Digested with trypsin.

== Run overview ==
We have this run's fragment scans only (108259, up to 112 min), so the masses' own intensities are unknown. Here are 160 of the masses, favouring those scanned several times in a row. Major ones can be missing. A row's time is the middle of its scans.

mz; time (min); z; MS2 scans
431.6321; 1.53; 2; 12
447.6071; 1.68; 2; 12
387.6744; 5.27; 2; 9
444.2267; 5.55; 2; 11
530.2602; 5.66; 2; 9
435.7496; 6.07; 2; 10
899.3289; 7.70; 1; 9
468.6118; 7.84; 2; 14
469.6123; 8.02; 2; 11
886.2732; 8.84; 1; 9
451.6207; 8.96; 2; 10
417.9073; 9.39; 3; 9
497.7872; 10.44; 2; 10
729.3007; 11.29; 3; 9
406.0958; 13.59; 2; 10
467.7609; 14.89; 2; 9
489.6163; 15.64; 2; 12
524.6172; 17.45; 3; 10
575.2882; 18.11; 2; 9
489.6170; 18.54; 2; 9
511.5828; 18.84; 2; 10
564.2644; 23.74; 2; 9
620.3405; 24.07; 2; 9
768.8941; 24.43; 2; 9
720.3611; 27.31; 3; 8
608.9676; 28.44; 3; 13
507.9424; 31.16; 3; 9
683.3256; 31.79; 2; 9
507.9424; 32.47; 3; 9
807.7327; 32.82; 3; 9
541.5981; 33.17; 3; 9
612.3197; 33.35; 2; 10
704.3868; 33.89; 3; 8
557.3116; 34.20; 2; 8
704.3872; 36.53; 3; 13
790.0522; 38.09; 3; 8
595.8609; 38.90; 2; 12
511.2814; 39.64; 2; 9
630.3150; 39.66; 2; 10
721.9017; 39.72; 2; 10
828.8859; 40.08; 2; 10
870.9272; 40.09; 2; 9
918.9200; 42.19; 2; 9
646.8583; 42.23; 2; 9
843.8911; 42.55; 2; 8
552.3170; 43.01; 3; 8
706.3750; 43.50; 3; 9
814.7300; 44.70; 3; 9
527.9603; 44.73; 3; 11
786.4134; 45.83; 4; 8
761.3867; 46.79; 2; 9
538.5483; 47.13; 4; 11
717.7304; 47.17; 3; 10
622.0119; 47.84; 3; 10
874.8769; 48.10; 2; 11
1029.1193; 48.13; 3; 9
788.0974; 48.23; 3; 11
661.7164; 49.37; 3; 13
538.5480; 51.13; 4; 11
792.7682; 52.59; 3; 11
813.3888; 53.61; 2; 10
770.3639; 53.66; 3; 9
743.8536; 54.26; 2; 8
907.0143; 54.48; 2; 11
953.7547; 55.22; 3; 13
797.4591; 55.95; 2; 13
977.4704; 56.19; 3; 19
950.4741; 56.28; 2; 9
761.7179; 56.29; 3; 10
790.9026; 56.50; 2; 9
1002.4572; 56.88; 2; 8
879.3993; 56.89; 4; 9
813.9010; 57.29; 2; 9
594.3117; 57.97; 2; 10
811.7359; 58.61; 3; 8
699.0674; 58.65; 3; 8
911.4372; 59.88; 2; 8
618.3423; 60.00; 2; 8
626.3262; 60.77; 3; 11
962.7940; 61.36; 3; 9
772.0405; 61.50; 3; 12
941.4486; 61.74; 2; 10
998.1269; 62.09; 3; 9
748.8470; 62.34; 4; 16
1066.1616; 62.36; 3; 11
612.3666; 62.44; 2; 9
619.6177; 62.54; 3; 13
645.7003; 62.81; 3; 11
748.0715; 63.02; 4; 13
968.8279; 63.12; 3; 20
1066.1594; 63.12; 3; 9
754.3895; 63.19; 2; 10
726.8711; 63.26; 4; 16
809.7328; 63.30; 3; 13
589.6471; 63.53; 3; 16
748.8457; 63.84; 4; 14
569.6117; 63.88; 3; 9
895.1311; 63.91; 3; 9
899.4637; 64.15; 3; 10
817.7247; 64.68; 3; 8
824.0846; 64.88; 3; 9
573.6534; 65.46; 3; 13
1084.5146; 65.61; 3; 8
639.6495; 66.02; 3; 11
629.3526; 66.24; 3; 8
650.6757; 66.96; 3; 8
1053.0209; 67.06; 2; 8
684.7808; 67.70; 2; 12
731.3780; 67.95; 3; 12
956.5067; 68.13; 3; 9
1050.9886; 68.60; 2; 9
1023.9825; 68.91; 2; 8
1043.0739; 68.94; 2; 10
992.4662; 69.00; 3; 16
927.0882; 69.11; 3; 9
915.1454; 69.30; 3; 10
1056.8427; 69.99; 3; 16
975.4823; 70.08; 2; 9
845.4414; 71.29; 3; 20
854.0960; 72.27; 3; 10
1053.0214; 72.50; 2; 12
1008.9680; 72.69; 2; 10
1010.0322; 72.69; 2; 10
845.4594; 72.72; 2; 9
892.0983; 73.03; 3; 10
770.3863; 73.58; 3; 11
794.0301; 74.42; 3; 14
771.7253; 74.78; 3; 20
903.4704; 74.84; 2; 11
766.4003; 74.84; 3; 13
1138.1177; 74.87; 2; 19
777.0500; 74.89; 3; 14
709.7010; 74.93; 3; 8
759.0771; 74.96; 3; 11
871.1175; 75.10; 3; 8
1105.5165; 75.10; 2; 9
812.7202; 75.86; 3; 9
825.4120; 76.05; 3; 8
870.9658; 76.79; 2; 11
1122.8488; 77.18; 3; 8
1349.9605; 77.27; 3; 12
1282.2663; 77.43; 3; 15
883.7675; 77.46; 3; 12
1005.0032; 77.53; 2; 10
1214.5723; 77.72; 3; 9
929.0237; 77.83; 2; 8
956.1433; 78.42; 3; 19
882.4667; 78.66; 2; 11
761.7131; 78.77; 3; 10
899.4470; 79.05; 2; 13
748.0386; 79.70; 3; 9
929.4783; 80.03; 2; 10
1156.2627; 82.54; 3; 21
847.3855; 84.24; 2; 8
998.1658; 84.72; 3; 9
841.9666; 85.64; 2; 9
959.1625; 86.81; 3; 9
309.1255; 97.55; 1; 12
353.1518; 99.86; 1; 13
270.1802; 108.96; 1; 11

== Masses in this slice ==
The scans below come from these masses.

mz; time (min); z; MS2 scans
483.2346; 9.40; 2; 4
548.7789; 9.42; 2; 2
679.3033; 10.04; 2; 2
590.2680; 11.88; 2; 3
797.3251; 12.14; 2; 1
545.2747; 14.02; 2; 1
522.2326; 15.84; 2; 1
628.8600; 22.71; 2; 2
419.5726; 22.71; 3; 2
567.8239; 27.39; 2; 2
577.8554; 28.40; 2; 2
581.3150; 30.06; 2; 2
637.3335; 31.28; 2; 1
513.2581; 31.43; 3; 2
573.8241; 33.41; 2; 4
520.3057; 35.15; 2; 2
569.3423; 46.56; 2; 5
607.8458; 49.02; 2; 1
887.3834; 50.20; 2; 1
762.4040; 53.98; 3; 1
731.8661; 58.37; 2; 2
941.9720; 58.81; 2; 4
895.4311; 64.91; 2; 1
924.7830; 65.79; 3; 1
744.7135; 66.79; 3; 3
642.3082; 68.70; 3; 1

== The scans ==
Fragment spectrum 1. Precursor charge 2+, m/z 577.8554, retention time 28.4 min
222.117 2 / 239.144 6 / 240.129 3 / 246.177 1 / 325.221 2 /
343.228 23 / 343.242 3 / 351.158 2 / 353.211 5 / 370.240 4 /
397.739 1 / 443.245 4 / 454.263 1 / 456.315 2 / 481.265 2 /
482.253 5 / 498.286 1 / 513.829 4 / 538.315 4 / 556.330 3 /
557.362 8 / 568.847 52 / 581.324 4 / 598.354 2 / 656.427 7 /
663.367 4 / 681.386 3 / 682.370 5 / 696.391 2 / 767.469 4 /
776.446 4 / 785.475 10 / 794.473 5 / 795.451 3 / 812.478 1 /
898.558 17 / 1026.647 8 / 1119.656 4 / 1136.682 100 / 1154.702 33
Top candidate: QKIEVTIPVK [firm]
Identified fragments: b2-18 = 239.14, b2-17 = 240.13, y2 = 246.18, y3-18 = 325.22, y3 = 343.23, b3-17 = 353.21, b3 = 370.24, b7-18(2+) = 397.74, internal IEVT = 443.25, y4 = 456.32, b4-18 = 481.27, b4-17 = 482.25, y9(2+) = 513.83, y5 = 557.36, prec-18(2+) = 568.85, b5-17 = 581.32, b5 = 598.35, y6 = 656.43, b6-18 = 681.39, b6-17 = 682.37, y7-18 = 767.47, y7 = 785.48, b7-18 = 794.47, b7-17 = 795.45, b7 = 812.48, y8 = 898.56, y9 = 1026.65, prec = 1154.70

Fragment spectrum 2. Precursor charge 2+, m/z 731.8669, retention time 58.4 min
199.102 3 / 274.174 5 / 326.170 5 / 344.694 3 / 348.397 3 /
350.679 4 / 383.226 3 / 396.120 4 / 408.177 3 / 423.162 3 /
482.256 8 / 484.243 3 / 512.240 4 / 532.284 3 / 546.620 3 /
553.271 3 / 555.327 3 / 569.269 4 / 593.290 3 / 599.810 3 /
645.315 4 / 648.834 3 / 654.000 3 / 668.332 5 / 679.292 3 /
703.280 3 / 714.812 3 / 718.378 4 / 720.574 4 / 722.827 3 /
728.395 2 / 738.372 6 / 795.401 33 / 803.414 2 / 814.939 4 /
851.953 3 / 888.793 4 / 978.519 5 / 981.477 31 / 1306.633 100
Top candidate: GVPEVWGSVYDVR [good]
Identified fragments: internal VPE = 326.17, b5 = 482.26, internal PEVWG = 569.27, y11-17(2+) = 645.32, b6 = 668.33, y6 = 738.37, y7 = 795.40, y8 = 981.48, y11 = 1306.63

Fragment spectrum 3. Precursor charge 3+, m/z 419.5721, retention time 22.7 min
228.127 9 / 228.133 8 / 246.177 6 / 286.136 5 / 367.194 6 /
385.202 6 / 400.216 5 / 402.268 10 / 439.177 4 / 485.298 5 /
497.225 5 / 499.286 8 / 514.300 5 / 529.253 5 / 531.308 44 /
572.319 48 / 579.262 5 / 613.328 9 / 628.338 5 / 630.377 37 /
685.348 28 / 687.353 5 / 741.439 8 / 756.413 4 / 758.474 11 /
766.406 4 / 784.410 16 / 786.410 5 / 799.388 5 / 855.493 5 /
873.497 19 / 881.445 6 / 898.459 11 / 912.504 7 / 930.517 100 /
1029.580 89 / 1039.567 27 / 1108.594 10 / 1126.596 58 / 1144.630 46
Top candidate: INVGDKVEGVVK [firm]
Identified fragments: b2 = 228.13, y2 = 246.18, internal VEG = 286.14, b4-17 = 367.19, internal VEGV = 385.20, internal VGDK = 400.22, y4 = 402.27, y5 = 531.31, y11(2+) = 572.32, y6 = 630.38, y7-17 = 741.44, y7 = 758.47, y8-18 = 855.49, y8 = 873.50, y9-18 = 912.50, y9 = 930.52, y10 = 1029.58, y11-17 = 1126.60

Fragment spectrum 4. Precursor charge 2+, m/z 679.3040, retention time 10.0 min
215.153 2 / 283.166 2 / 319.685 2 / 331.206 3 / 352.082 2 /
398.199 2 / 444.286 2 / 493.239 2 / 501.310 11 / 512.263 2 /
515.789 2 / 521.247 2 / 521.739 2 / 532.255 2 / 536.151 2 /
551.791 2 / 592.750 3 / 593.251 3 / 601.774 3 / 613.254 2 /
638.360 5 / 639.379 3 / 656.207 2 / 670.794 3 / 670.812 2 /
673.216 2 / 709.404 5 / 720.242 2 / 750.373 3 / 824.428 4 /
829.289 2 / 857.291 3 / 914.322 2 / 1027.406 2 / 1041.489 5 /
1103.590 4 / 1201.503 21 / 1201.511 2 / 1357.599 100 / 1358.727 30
Top candidate: GVC[Carbamidomethyl]GC[Carbamidomethyl]DAHGIVGR [firm]
Identified fragments: y6(2+) = 319.69, y3 = 331.21, y4 = 444.29, y5 = 501.31, y10(2+) = 521.25, y11-17(2+) = 592.75, y11-17(2+) 13C = 593.25, y6 = 638.36, prec-17(2+) = 670.79, y7 = 709.40, b7 = 720.24, y8 = 824.43, b8 = 857.29, b9 = 914.32, b10 = 1027.41, y10 = 1041.49, y11 = 1201.51, prec = 1357.60

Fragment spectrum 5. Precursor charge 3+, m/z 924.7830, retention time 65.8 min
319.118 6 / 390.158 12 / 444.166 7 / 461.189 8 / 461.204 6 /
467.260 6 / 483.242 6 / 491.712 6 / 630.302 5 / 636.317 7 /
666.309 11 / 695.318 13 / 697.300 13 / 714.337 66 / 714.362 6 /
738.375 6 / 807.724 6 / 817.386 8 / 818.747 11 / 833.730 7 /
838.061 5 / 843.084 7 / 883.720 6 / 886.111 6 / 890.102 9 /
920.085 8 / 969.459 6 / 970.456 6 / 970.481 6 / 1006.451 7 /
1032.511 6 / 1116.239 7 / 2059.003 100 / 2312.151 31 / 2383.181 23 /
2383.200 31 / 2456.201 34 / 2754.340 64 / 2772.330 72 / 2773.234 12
Top candidate: MTHISTGGGASLEFLEGKELPGVAAAND [tentative]
Identified fragments: y4 = 390.16, y5-17 = 444.17, y5 = 461.20, internal PGVAAA = 467.26, b4 = 483.24, b14(2+) = 695.32, y8 = 714.34, b20 = 2059.00, b23 = 2312.15, b24 = 2383.20, prec = 2772.33

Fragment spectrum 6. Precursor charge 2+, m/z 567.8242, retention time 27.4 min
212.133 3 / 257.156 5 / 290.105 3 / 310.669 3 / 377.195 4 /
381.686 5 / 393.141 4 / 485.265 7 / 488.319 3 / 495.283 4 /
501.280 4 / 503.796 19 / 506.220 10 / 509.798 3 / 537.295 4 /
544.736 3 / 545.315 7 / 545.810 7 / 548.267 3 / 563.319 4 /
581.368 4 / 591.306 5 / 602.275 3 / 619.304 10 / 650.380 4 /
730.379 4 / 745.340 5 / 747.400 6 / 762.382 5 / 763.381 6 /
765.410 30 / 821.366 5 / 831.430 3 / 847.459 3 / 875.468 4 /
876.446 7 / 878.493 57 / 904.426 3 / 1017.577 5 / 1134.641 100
Top candidate: [Carbamidomethyl]-AKIDYNLLK [good]
Identified fragments: b2 = 257.16, b6(2+) = 381.69, b4 = 485.27, y8-17(2+) = 495.28, y8(2+) = 503.80, internal IDYN = 506.22, y5 = 650.38, b6-17 = 745.34, y6-18 = 747.40, b6 = 762.38, y6 = 765.41, a7 = 847.46, b7 = 875.47, y7 = 878.49, prec = 1134.64

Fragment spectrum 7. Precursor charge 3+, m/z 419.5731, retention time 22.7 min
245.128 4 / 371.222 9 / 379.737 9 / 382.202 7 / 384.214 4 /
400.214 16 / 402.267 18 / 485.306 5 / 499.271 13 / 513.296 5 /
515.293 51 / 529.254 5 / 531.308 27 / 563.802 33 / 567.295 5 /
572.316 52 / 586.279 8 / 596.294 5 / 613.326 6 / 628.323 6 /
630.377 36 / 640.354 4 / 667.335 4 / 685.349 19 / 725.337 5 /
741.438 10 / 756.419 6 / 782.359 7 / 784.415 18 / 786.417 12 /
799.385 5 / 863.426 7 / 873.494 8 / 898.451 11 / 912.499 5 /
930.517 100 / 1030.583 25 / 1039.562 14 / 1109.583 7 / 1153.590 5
The same precursor as scan 3 and at about the same time. Shared peaks include that scan's y4, y5, y6, y8, y9 and y11(2+).
Top candidate: INVGDKVEGVVK [firm]
Identified fragments: y7-17(2+) = 371.22, y7(2+) = 379.74, internal VGDK = 400.21, y4 = 402.27, y5-18 = 513.30, y10(2+) = 515.29, y5 = 531.31, y11-17(2+) = 563.80, y11(2+) = 572.32, y6 = 630.38, y7-17 = 741.44, y8 = 873.49, y9-18 = 912.50, y9 = 930.52

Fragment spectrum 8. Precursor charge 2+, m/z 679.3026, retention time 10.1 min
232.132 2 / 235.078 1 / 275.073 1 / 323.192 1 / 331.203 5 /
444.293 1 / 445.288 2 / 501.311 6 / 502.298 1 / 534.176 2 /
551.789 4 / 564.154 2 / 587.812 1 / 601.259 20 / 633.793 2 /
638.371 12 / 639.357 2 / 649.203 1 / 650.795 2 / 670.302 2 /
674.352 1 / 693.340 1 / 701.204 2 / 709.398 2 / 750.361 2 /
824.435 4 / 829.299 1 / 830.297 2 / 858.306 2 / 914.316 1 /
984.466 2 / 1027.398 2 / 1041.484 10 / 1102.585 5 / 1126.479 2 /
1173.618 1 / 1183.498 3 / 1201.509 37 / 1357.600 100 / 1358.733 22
Same precursor as scan 4 and at about the same time. Shared peaks include scan 4's y3, y4, y5, y6, y7, y8, y10 and y11.
Top candidate: GVC[Carbamidomethyl]GC[Carbamidomethyl]DAHGIVGR [firm]
Identified fragments: y3 = 331.20, y4 = 444.29, y5 = 501.31, b5 = 534.18, y11(2+) = 601.26, y6 = 638.37, b6 = 649.20, y12(2+) = 650.80, prec-18(2+) = 670.30, y7 = 709.40, y8 = 824.44, b9 = 914.32, y9 = 984.47, b10 = 1027.40, y10 = 1041.48, b11 = 1126.48, b12 = 1183.50, y11 = 1201.51, prec = 1357.60

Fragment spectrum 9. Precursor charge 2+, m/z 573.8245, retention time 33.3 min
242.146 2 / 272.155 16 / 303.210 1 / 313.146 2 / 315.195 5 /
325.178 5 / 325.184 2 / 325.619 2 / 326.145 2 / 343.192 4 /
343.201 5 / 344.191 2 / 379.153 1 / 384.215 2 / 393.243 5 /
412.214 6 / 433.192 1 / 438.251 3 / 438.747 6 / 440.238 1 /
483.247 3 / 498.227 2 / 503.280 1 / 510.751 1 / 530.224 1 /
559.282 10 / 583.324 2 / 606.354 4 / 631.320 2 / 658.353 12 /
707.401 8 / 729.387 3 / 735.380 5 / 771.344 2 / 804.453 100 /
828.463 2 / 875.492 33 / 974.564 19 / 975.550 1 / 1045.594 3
Top candidate: TAVAPTNVFVK [firm]
Identified fragments: internal AVA = 242.15, b3 = 272.16, internal PTN = 313.15, b4-18 = 325.18, b4 = 343.20, y3 = 393.24, internal PTNV = 412.21, y8(2+) = 438.25, b5 = 440.24, internal PTNVF = 559.28, y5 = 606.35, internal PTNVFV = 658.35, y6 = 707.40, y7 = 804.45, y8 = 875.49, y9 = 974.56, y10 = 1045.59

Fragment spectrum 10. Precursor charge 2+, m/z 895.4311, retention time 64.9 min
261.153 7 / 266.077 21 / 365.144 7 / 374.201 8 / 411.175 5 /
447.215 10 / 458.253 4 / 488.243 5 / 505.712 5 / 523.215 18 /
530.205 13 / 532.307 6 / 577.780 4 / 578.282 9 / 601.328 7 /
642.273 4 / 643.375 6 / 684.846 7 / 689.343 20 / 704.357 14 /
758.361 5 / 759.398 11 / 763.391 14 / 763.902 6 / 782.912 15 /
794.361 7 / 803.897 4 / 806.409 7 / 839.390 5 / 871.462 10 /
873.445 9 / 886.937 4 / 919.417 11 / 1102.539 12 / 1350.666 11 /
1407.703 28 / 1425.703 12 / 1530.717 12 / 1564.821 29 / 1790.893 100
Top candidate: ALYLHC[Carbamidomethyl]LPADITGVSC[Carbamidomethyl] [firm]
Identified fragments: y2 = 266.08, y3 = 365.14, internal LHC[Carbamidomethyl] = 411.18, y5 = 523.22, b10(2+) = 577.78, b12(2+) = 684.85, b13-18(2+) = 704.36, b6 = 758.36, y14-18(2+) = 794.36, b15(2+) = 806.41, y9 = 919.42, b12-18 = 1350.67, b13-18 = 1407.70, b13 = 1425.70

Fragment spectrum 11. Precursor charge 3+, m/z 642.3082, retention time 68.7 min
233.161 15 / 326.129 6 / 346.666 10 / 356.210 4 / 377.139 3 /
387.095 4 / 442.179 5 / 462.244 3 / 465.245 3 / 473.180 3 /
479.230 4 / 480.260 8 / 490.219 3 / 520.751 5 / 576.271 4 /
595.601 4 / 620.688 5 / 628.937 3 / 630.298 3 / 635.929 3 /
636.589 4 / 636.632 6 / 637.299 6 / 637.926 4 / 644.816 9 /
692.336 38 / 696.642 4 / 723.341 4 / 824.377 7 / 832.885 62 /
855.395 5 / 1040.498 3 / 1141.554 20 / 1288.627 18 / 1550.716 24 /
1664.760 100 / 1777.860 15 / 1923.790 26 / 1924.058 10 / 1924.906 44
Top candidate: FLNDFFTGKYPDTFGR [firm]
Identified fragments: a2 = 233.16, y6(2+) = 346.67, y4-18 = 462.24, y4 = 480.26, b4 = 490.22, y9(2+) = 520.75, prec-17(3+) = 636.63, b5 = 637.30, y11(2+) = 644.82, y6 = 692.34, b12(2+) = 723.34, y14-17(2+) = 824.38, y14(2+) = 832.89, y7 = 855.40, y9 = 1040.50, y10 = 1141.55, y11 = 1288.63, y13 = 1550.72, y14 = 1664.76, y15 = 1777.86, prec = 1924.91

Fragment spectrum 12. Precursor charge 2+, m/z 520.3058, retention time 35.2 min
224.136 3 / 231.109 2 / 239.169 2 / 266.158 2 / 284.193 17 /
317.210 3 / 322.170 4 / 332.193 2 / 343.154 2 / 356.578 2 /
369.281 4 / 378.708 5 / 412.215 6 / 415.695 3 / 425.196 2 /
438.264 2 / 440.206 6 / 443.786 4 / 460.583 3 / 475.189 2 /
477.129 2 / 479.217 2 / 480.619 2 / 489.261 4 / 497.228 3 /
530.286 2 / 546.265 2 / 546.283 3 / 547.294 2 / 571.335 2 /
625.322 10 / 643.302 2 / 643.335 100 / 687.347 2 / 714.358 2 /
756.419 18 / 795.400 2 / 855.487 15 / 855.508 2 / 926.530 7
Top candidate: IAVIPGDGIGK [firm]
Identified fragments: b3 = 284.19, y3 = 317.21, y7(2+) = 322.17, y8(2+) = 378.71, internal PGDGI = 440.21, y5 = 489.26, internal PGDGIG = 497.23, y6 = 546.28, y7-18 = 625.32, y7 = 643.34, y8 = 756.42, y9 = 855.49, y10 = 926.53

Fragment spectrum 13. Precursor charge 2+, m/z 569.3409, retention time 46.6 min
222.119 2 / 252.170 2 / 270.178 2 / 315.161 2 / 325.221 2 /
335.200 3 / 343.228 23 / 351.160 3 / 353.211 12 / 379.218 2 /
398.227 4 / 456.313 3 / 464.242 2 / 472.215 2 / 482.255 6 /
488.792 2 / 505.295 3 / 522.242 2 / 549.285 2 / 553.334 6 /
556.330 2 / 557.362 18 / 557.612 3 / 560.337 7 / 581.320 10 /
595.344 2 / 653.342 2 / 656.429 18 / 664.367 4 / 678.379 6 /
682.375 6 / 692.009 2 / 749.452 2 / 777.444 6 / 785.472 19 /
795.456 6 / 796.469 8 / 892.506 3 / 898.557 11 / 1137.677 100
Relative to scan 1, the neutral mass is about 17.03 Da lighter. Shared peaks include that scan's y3, y4, y5, y6, y7 and y8. Moved by the same mass: that scan's b3 to 353.21, b5 to 581.32, b7 to 795.46.
Top candidate: [Gln->pyro-Glu]-QKIEVTIPVK [firm]
Identified fragments: b2-18 = 222.12, y5-18(2+) = 270.18, a3 = 325.22, b3-18 = 335.20, y3 = 343.23, b3 = 353.21, b7(2+) = 398.23, y4 = 456.31, b4-18 = 464.24, b4 = 482.26, a5 = 553.33, y5 = 557.36, prec-18(2+) = 560.34, b5 = 581.32, y6 = 656.43, b6-18 = 664.37, b6 = 682.38, b7-18 = 777.44, y7 = 785.47, b7 = 795.46, b8 = 892.51, y8 = 898.56, prec = 1137.68

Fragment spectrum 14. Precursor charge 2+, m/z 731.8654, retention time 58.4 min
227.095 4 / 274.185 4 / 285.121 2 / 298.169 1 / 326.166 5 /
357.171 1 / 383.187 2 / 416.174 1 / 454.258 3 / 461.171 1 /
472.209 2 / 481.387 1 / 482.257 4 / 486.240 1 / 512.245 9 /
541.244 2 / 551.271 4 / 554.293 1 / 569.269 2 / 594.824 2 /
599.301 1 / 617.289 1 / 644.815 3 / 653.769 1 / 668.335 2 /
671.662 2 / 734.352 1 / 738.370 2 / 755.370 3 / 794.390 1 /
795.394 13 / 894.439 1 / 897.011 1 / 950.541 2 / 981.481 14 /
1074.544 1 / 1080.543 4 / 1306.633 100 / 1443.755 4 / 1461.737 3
The same precursor as scan 2 and at about the same time. Recurring here: that scan's b5, b6, y6, y7, y8 and y11.
Top candidate: GVPEVWGSVYDVR [firm]
Identified fragments: y2 = 274.19, internal VPE = 326.17, b4 = 383.19, b5 = 482.26, internal PEVW = 512.25, internal PEVWG = 569.27, y11-18(2+) = 644.82, b6 = 668.34, y6 = 738.37, b8-18 = 794.39, y7 = 795.39, y8 = 981.48, y9 = 1080.54, y11 = 1306.63

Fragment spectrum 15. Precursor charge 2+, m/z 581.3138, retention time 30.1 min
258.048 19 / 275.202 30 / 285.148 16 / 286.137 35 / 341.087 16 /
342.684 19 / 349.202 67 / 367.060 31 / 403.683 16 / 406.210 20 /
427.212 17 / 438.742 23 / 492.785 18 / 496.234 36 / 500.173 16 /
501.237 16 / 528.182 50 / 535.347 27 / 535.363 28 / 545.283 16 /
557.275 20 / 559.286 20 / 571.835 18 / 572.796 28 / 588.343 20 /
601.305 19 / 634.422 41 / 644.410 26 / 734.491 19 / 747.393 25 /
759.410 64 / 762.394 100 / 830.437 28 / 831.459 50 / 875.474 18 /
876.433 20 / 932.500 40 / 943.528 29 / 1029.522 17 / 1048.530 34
Top candidate: IDGLDANITTK at M+1 [fair]
Identified fragments: b3 = 286.14, y3 = 349.20, b5-18 = 496.23, y7 = 762.39, y8 = 875.47, y9 = 932.50, y10-18 = 1029.52

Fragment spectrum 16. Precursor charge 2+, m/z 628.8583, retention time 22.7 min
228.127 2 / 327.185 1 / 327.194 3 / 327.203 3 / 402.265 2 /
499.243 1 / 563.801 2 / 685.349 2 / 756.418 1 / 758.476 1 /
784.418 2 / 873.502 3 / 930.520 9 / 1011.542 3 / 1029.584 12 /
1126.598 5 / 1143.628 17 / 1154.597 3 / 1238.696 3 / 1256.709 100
The same neutral mass as scan 7, in a different charge state and at about the same time. The peaks in common include that scan's y4, y8 and y9.
Top candidate: INVGDKVEGVVK [firm]
Identified fragments: b3 = 327.20, y4 = 402.27, b5 = 499.24, y11-17(2+) = 563.80, y7 = 758.48, y8 = 873.50, y9 = 930.52, b10 = 1011.54, y10 = 1029.58, y11-17 = 1126.60, y11 = 1143.63, prec = 1256.71

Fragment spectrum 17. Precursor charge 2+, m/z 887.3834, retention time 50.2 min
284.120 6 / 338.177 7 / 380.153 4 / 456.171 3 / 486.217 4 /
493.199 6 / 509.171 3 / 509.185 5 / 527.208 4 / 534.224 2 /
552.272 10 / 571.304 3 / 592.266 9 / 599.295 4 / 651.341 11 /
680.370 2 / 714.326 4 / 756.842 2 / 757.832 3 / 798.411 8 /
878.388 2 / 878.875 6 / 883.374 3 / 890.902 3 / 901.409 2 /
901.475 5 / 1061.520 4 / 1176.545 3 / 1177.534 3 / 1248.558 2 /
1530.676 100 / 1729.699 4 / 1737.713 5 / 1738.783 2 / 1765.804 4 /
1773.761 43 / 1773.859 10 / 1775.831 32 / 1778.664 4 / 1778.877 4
Top candidate: ENPGEGDNYFVDVYR [good]
Identified fragments: internal PGE = 284.12, y2 = 338.18, b4-18 = 380.15, internal PGEGD = 456.17, b5 = 527.21, y4 = 552.27, y5 = 651.34, y13-18(2+) = 756.84, y6 = 798.41, prec-18(2+) = 878.39, prec-17(2+) = 878.88, y13 = 1530.68, prec = 1773.76
Apparently also in the isolation window: EVADAIDC[Carbamidomethyl]PLVVEGC[Carbamidomethyl]K, 2+, precursor 887.92. Ions: b5 = 486.22, b6 = 599.30, b7 = 714.33, y8 = 901.48

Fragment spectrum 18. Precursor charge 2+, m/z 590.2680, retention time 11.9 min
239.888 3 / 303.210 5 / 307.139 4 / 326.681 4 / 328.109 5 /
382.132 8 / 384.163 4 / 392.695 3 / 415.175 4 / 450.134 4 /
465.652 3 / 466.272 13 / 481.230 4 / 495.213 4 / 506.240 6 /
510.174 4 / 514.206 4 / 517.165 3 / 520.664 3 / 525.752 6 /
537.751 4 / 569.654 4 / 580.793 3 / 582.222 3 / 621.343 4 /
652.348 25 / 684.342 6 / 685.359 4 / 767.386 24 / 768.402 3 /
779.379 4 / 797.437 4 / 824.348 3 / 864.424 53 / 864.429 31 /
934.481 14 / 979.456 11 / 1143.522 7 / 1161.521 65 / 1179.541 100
Top candidate: EADPDWYKR [firm]
Identified fragments: y2 = 303.21, y4(2+) = 326.68, internal DPD = 328.11, y3 = 466.27, y7-18(2+) = 481.23, b5-18 = 510.17, y8(2+) = 525.75, y4 = 652.35, y5 = 767.39, y6 = 864.43, y7 = 979.46, prec = 1179.54

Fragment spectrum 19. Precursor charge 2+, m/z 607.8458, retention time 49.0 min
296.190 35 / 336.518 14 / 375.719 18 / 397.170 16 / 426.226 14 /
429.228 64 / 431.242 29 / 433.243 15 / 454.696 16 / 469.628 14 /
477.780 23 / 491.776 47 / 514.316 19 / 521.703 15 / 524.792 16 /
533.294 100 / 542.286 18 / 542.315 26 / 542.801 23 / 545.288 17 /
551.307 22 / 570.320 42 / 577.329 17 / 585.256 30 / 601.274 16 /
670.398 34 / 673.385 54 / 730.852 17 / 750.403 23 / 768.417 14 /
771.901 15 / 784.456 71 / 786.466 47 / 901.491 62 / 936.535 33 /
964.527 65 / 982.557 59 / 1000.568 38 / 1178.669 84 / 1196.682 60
Top candidate: LTVDLKNPTTI [firm]
Identified fragments: b3-18 = 296.19, b4 = 429.23, y4 = 431.24, b9(2+) = 491.78, a5 = 514.32, b10-18(2+) = 533.29, b5 = 542.32, y10-17(2+) = 542.80, y5 = 545.29, y10(2+) = 551.31, b6 = 670.40, y6 = 673.39, b7 = 784.46, y7 = 786.47, y8 = 901.49, b9-18 = 964.53, b9 = 982.56, y9 = 1000.57

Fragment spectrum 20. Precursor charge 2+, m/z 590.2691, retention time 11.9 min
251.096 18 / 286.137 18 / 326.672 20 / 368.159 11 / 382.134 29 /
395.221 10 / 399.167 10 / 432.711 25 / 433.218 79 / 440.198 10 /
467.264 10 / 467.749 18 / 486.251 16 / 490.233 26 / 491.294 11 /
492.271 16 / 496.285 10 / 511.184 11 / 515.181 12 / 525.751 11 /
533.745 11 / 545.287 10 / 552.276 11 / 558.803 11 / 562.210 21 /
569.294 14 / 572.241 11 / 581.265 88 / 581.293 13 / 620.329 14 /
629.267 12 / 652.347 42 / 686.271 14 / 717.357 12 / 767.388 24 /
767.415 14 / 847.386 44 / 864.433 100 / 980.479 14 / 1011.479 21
Top candidate: EADPDWYKR [firm]
Identified fragments: internal PDW = 399.17, y7(2+) = 490.23, y8(2+) = 525.75, prec-18(2+) = 581.27, y6 = 864.43

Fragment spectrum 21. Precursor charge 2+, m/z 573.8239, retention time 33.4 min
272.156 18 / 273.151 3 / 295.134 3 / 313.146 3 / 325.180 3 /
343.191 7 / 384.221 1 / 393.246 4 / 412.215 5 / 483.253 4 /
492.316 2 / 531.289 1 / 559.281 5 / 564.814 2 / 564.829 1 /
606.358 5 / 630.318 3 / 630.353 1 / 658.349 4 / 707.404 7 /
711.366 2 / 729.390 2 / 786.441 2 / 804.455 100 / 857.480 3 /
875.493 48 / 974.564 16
Same precursor as scan 9 and at about the same time. The peaks in common include scan 9's b3, b4, y3, y5, y6, y7, y8 and y9.
Top candidate: TAVAPTNVFVK [firm]
Identified fragments: b3 = 272.16, internal PTN = 313.15, b4-18 = 325.18, b4 = 343.19, y3 = 393.25, internal PTNV = 412.22, y4 = 492.32, internal PTNVF = 559.28, prec-18(2+) = 564.83, y5 = 606.36, internal PTNVFV = 658.35, y6 = 707.40, y7-18 = 786.44, y7 = 804.46, y8-18 = 857.48, y8 = 875.49, y9 = 974.56

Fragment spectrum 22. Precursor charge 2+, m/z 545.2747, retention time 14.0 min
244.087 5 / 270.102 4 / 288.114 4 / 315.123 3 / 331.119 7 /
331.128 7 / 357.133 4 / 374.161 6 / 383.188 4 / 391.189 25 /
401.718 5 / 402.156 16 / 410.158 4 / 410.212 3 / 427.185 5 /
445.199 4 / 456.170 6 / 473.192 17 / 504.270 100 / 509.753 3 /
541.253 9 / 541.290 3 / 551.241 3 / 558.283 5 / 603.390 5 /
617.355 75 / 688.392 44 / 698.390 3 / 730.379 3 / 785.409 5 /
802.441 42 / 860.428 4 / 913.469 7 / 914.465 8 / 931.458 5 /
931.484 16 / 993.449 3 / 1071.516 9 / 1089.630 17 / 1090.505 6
Top candidate: ASENAILTDR [firm]
Identified fragments: internal EN = 244.09, b3-18 = 270.10, b3 = 288.11, internal ENA = 315.12, internal SEN = 331.12, y3-17 = 374.16, y3 = 391.19, y7(2+) = 401.72, b4 = 402.16, a5 = 445.20, b5-17 = 456.17, b5 = 473.19, y4 = 504.27, y9(2+) = 509.75, y5 = 617.36, y6 = 688.39, y7-17 = 785.41, y7 = 802.44, y8-18 = 913.47, y8 = 931.48

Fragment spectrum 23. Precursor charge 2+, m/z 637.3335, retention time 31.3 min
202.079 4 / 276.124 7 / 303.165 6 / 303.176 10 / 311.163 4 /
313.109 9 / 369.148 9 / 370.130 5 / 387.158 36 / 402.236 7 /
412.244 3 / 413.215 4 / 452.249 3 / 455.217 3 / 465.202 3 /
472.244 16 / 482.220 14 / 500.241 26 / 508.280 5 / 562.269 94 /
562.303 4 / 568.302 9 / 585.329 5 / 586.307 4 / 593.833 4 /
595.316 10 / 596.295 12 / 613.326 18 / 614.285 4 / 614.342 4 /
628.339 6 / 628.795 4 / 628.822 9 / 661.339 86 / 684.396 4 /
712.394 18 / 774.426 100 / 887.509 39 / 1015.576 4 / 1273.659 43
Top candidate: SGGGQILVC[Carbamidomethyl]VAGR [firm]
Identified fragments: b3 = 202.08, y3 = 303.18, b5-18 = 369.15, b5-17 = 370.13, b5 = 387.16, y4 = 402.24, a6 = 472.24, b6 = 500.24, y9(2+) = 508.28, y5 = 562.27, a7 = 585.33, b7-18 = 595.32, b7-17 = 596.30, b7 = 613.33, prec-18(2+) = 628.34, prec-17(2+) = 628.82, y6 = 661.34, a8 = 684.40, b8 = 712.39, y7 = 774.43, y8 = 887.51, y9 = 1015.58, prec = 1273.66

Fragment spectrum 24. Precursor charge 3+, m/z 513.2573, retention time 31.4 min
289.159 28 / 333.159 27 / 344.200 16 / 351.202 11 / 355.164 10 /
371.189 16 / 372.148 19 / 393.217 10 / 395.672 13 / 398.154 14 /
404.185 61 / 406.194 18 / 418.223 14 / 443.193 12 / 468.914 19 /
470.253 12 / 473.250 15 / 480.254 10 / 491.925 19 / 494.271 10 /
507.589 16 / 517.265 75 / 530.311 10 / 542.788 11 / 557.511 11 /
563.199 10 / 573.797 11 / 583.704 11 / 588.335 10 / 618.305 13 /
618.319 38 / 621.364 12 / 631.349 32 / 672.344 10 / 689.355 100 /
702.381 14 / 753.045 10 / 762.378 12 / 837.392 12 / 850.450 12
Top candidate: GQGFKIAMSTLDGGR [good]
Identified fragments: y3 = 289.16, y4 = 404.19, prec-17(3+) = 507.59, y5 = 517.27, y6 = 618.32, b6 = 631.35, b7 = 702.38

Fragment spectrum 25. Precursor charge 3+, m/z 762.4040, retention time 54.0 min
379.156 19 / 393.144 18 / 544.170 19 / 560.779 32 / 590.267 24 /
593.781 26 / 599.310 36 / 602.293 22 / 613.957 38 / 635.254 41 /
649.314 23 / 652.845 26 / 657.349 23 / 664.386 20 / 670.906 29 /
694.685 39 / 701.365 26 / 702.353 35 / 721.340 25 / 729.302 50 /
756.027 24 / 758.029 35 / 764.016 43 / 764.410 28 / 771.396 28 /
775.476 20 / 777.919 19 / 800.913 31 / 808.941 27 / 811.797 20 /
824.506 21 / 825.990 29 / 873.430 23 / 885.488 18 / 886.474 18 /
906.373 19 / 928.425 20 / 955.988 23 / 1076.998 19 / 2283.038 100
Top candidate: NDYIETTRPLVVITAPGPGSGK [fair]
Identified fragments: b3 = 393.14, b10-17(2+) = 593.78, y7 = 599.31, b10(2+) = 602.29, b5 = 635.25, b12(2+) = 701.37, y9 = 771.40, y17(2+) = 825.99

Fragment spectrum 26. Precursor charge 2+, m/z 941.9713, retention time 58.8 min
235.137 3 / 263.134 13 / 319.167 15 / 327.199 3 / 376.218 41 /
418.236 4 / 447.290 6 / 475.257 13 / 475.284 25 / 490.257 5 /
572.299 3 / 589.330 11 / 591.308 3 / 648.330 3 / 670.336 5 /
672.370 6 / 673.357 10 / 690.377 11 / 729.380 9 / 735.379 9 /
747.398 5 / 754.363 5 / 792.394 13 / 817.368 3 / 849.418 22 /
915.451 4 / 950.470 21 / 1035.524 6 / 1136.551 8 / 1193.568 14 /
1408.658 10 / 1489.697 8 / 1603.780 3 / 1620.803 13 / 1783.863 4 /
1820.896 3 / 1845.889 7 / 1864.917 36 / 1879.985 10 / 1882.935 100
Top candidate: unidentified

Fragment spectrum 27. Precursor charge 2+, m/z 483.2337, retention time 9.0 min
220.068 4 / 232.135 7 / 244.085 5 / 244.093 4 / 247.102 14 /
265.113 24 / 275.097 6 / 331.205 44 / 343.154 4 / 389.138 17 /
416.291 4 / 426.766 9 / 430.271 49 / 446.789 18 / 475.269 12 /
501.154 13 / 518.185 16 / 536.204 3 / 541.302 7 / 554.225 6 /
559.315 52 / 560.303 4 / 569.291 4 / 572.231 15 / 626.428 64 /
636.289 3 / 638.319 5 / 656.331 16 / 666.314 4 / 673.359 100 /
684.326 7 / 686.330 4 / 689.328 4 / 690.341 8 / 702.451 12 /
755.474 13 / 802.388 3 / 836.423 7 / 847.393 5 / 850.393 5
Top candidate: EYNEVVGR [firm]
Identified fragments: y2 = 232.14, internal NE = 244.09, a2 = 265.11, b2-18 = 275.10, y3 = 331.21, b3-18 = 389.14, y4 = 430.27, b4-18 = 518.19, b4 = 536.20, y5-18 = 541.30, y5 = 559.32, y6-17 = 656.33, y6 = 673.36, y7 = 836.42

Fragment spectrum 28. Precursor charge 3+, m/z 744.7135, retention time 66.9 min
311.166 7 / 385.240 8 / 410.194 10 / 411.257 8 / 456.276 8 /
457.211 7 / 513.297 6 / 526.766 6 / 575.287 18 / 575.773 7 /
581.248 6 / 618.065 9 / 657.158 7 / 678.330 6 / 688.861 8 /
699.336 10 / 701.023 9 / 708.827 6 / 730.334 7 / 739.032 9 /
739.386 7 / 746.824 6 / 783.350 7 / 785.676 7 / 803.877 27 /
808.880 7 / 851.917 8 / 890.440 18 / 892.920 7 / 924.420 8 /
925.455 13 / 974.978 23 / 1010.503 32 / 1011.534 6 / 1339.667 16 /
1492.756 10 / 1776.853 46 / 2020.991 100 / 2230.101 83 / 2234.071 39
Top candidate: LVATAGLDNEVPDELKDAFSK [good]
Identified fragments: b4 = 385.24, b5 = 456.28, b6 = 513.30, y9(2+) = 526.77, y10(2+) = 575.29, y6-17 = 678.33, prec-17(3+) = 739.03, y14(2+) = 803.88, y15-17(2+) = 851.92, y18(2+) = 974.98, y19(2+) = 1010.50, y16 = 1776.85

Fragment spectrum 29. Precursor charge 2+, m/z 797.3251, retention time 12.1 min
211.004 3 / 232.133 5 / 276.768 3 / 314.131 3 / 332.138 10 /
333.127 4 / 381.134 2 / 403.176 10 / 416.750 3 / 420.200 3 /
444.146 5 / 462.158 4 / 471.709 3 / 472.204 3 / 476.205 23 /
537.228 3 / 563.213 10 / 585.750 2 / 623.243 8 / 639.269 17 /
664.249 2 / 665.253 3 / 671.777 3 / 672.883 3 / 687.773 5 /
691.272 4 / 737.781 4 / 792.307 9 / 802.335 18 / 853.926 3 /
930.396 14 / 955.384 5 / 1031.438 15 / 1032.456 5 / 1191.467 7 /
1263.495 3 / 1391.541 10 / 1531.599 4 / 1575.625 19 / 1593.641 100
Top candidate: TTEAC[Carbamidomethyl]TQYYEDGR [firm]
Identified fragments: b3-18 = 314.13, b3 = 332.14, b4 = 403.18, y4 = 476.21, b5 = 563.21, y10-17(2+) = 623.24, y5 = 639.27, b6 = 664.25, y11-17(2+) = 687.77, y12-18(2+) = 737.78, b7 = 792.31, y6 = 802.34, y7 = 930.40, b8 = 955.38, y8 = 1031.44, y9 = 1191.47, y11 = 1391.54, prec = 1593.64

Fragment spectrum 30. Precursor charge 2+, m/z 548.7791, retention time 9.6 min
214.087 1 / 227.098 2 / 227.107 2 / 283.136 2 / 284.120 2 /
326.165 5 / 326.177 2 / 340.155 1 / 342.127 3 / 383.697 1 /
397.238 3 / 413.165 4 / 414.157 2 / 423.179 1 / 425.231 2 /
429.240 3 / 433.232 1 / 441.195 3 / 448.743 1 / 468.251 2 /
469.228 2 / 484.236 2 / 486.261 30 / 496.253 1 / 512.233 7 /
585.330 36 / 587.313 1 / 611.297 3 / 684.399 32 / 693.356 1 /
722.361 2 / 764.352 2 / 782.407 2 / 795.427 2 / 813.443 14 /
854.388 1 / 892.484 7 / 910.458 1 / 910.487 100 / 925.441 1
Top candidate: ADPEVVGPNAK [firm]
Identified fragments: internal PE = 227.10, internal PNA = 283.14, b3 = 284.12, internal PEV = 326.17, internal DPE = 342.13, b4 = 413.17, y4 = 429.24, internal DPEV = 441.20, y5-17 = 469.23, a5 = 484.24, y5 = 486.26, b5 = 512.23, y6 = 585.33, b6 = 611.30, y7 = 684.40, y8-18 = 795.43, y8 = 813.44, y9-18 = 892.48, y9 = 910.49

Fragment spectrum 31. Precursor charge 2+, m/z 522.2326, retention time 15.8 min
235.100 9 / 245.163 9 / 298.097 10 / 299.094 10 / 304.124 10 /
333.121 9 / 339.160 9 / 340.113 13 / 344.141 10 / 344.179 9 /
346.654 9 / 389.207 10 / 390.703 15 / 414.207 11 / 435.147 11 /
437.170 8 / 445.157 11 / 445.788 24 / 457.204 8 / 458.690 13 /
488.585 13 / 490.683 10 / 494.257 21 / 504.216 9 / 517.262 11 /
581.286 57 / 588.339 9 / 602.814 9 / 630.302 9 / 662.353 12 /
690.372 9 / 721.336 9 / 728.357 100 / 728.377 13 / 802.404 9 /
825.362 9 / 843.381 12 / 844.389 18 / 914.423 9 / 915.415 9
Top candidate: EADFSSYPK [good]
Identified fragments: b3-18 = 298.10, y4 = 494.26, y5 = 581.29, y6 = 728.36, y7-18 = 825.36, y7 = 843.38, y8 = 914.42

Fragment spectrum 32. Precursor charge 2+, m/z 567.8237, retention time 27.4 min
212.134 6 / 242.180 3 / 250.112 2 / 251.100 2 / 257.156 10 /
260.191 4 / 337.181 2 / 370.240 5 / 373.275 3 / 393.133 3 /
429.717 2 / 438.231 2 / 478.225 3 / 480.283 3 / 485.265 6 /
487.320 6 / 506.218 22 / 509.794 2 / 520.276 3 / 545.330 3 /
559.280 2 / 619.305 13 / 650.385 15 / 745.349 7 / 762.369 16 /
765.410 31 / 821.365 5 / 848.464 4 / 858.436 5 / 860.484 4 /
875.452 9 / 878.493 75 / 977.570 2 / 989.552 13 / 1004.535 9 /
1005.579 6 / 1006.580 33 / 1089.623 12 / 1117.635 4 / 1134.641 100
Same precursor as scan 6 and at about the same time. Shared peaks include scan 6's b2, b4, b6, b7, y5, y6 and y7.
Top candidate: [Carbamidomethyl]-AKIDYNLLK [good]
Identified fragments: b2 = 257.16, y2 = 260.19, b3 = 370.24, y3 = 373.28, internal DYN = 393.13, b7-17(2+) = 429.72, b7(2+) = 438.23, b4 = 485.27, y4 = 487.32, internal IDYN = 506.22, y5 = 650.39, b6-17 = 745.35, b6 = 762.37, y6 = 765.41, b7-17 = 858.44, y7-18 = 860.48, b7 = 875.45, y7 = 878.49, y8-17 = 989.55, y8 = 1006.58, prec = 1134.64

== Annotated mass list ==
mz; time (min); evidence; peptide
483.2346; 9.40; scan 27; EYNEVVGR
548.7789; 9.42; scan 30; ADPEVVGPNAK
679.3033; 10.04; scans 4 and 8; GVC[Carbamidomethyl]GC[Carbamidomethyl]DAHGIVGR
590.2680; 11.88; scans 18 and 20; EADPDWYKR
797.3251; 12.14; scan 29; TTEAC[Carbamidomethyl]TQYYEDGR
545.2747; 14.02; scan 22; ASENAILTDR
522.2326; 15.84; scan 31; EADFSSYPK
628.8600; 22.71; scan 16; INVGDKVEGVVK
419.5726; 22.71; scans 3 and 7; INVGDKVEGVVK
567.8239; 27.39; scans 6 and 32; [Carbamidomethyl]-AKIDYNLLK
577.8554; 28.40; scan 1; QKIEVTIPVK
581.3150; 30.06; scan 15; IDGLDANITTK at M+1 (uncertain)
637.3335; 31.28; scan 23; SGGGQILVC[Carbamidomethyl]VAGR
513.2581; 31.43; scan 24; GQGFKIAMSTLDGGR
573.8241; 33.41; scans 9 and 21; TAVAPTNVFVK
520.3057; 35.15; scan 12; IAVIPGDGIGK
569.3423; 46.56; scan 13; [Gln->pyro-Glu]-QKIEVTIPVK
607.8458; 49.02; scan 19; LTVDLKNPTTI
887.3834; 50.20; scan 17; ENPGEGDNYFVDVYR
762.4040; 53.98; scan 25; NDYIETTRPLVVITAPGPGSGK (uncertain)
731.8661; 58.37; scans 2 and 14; GVPEVWGSVYDVR
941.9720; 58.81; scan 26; unassigned
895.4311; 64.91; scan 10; ALYLHC[Carbamidomethyl]LPADITGVSC[Carbamidomethyl]
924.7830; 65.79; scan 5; MTHISTGGGASLEFLEGKELPGVAAAND (uncertain)
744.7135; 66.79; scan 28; LVATAGLDNEVPDELKDAFSK
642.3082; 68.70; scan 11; FLNDFFTGKYPDTFGR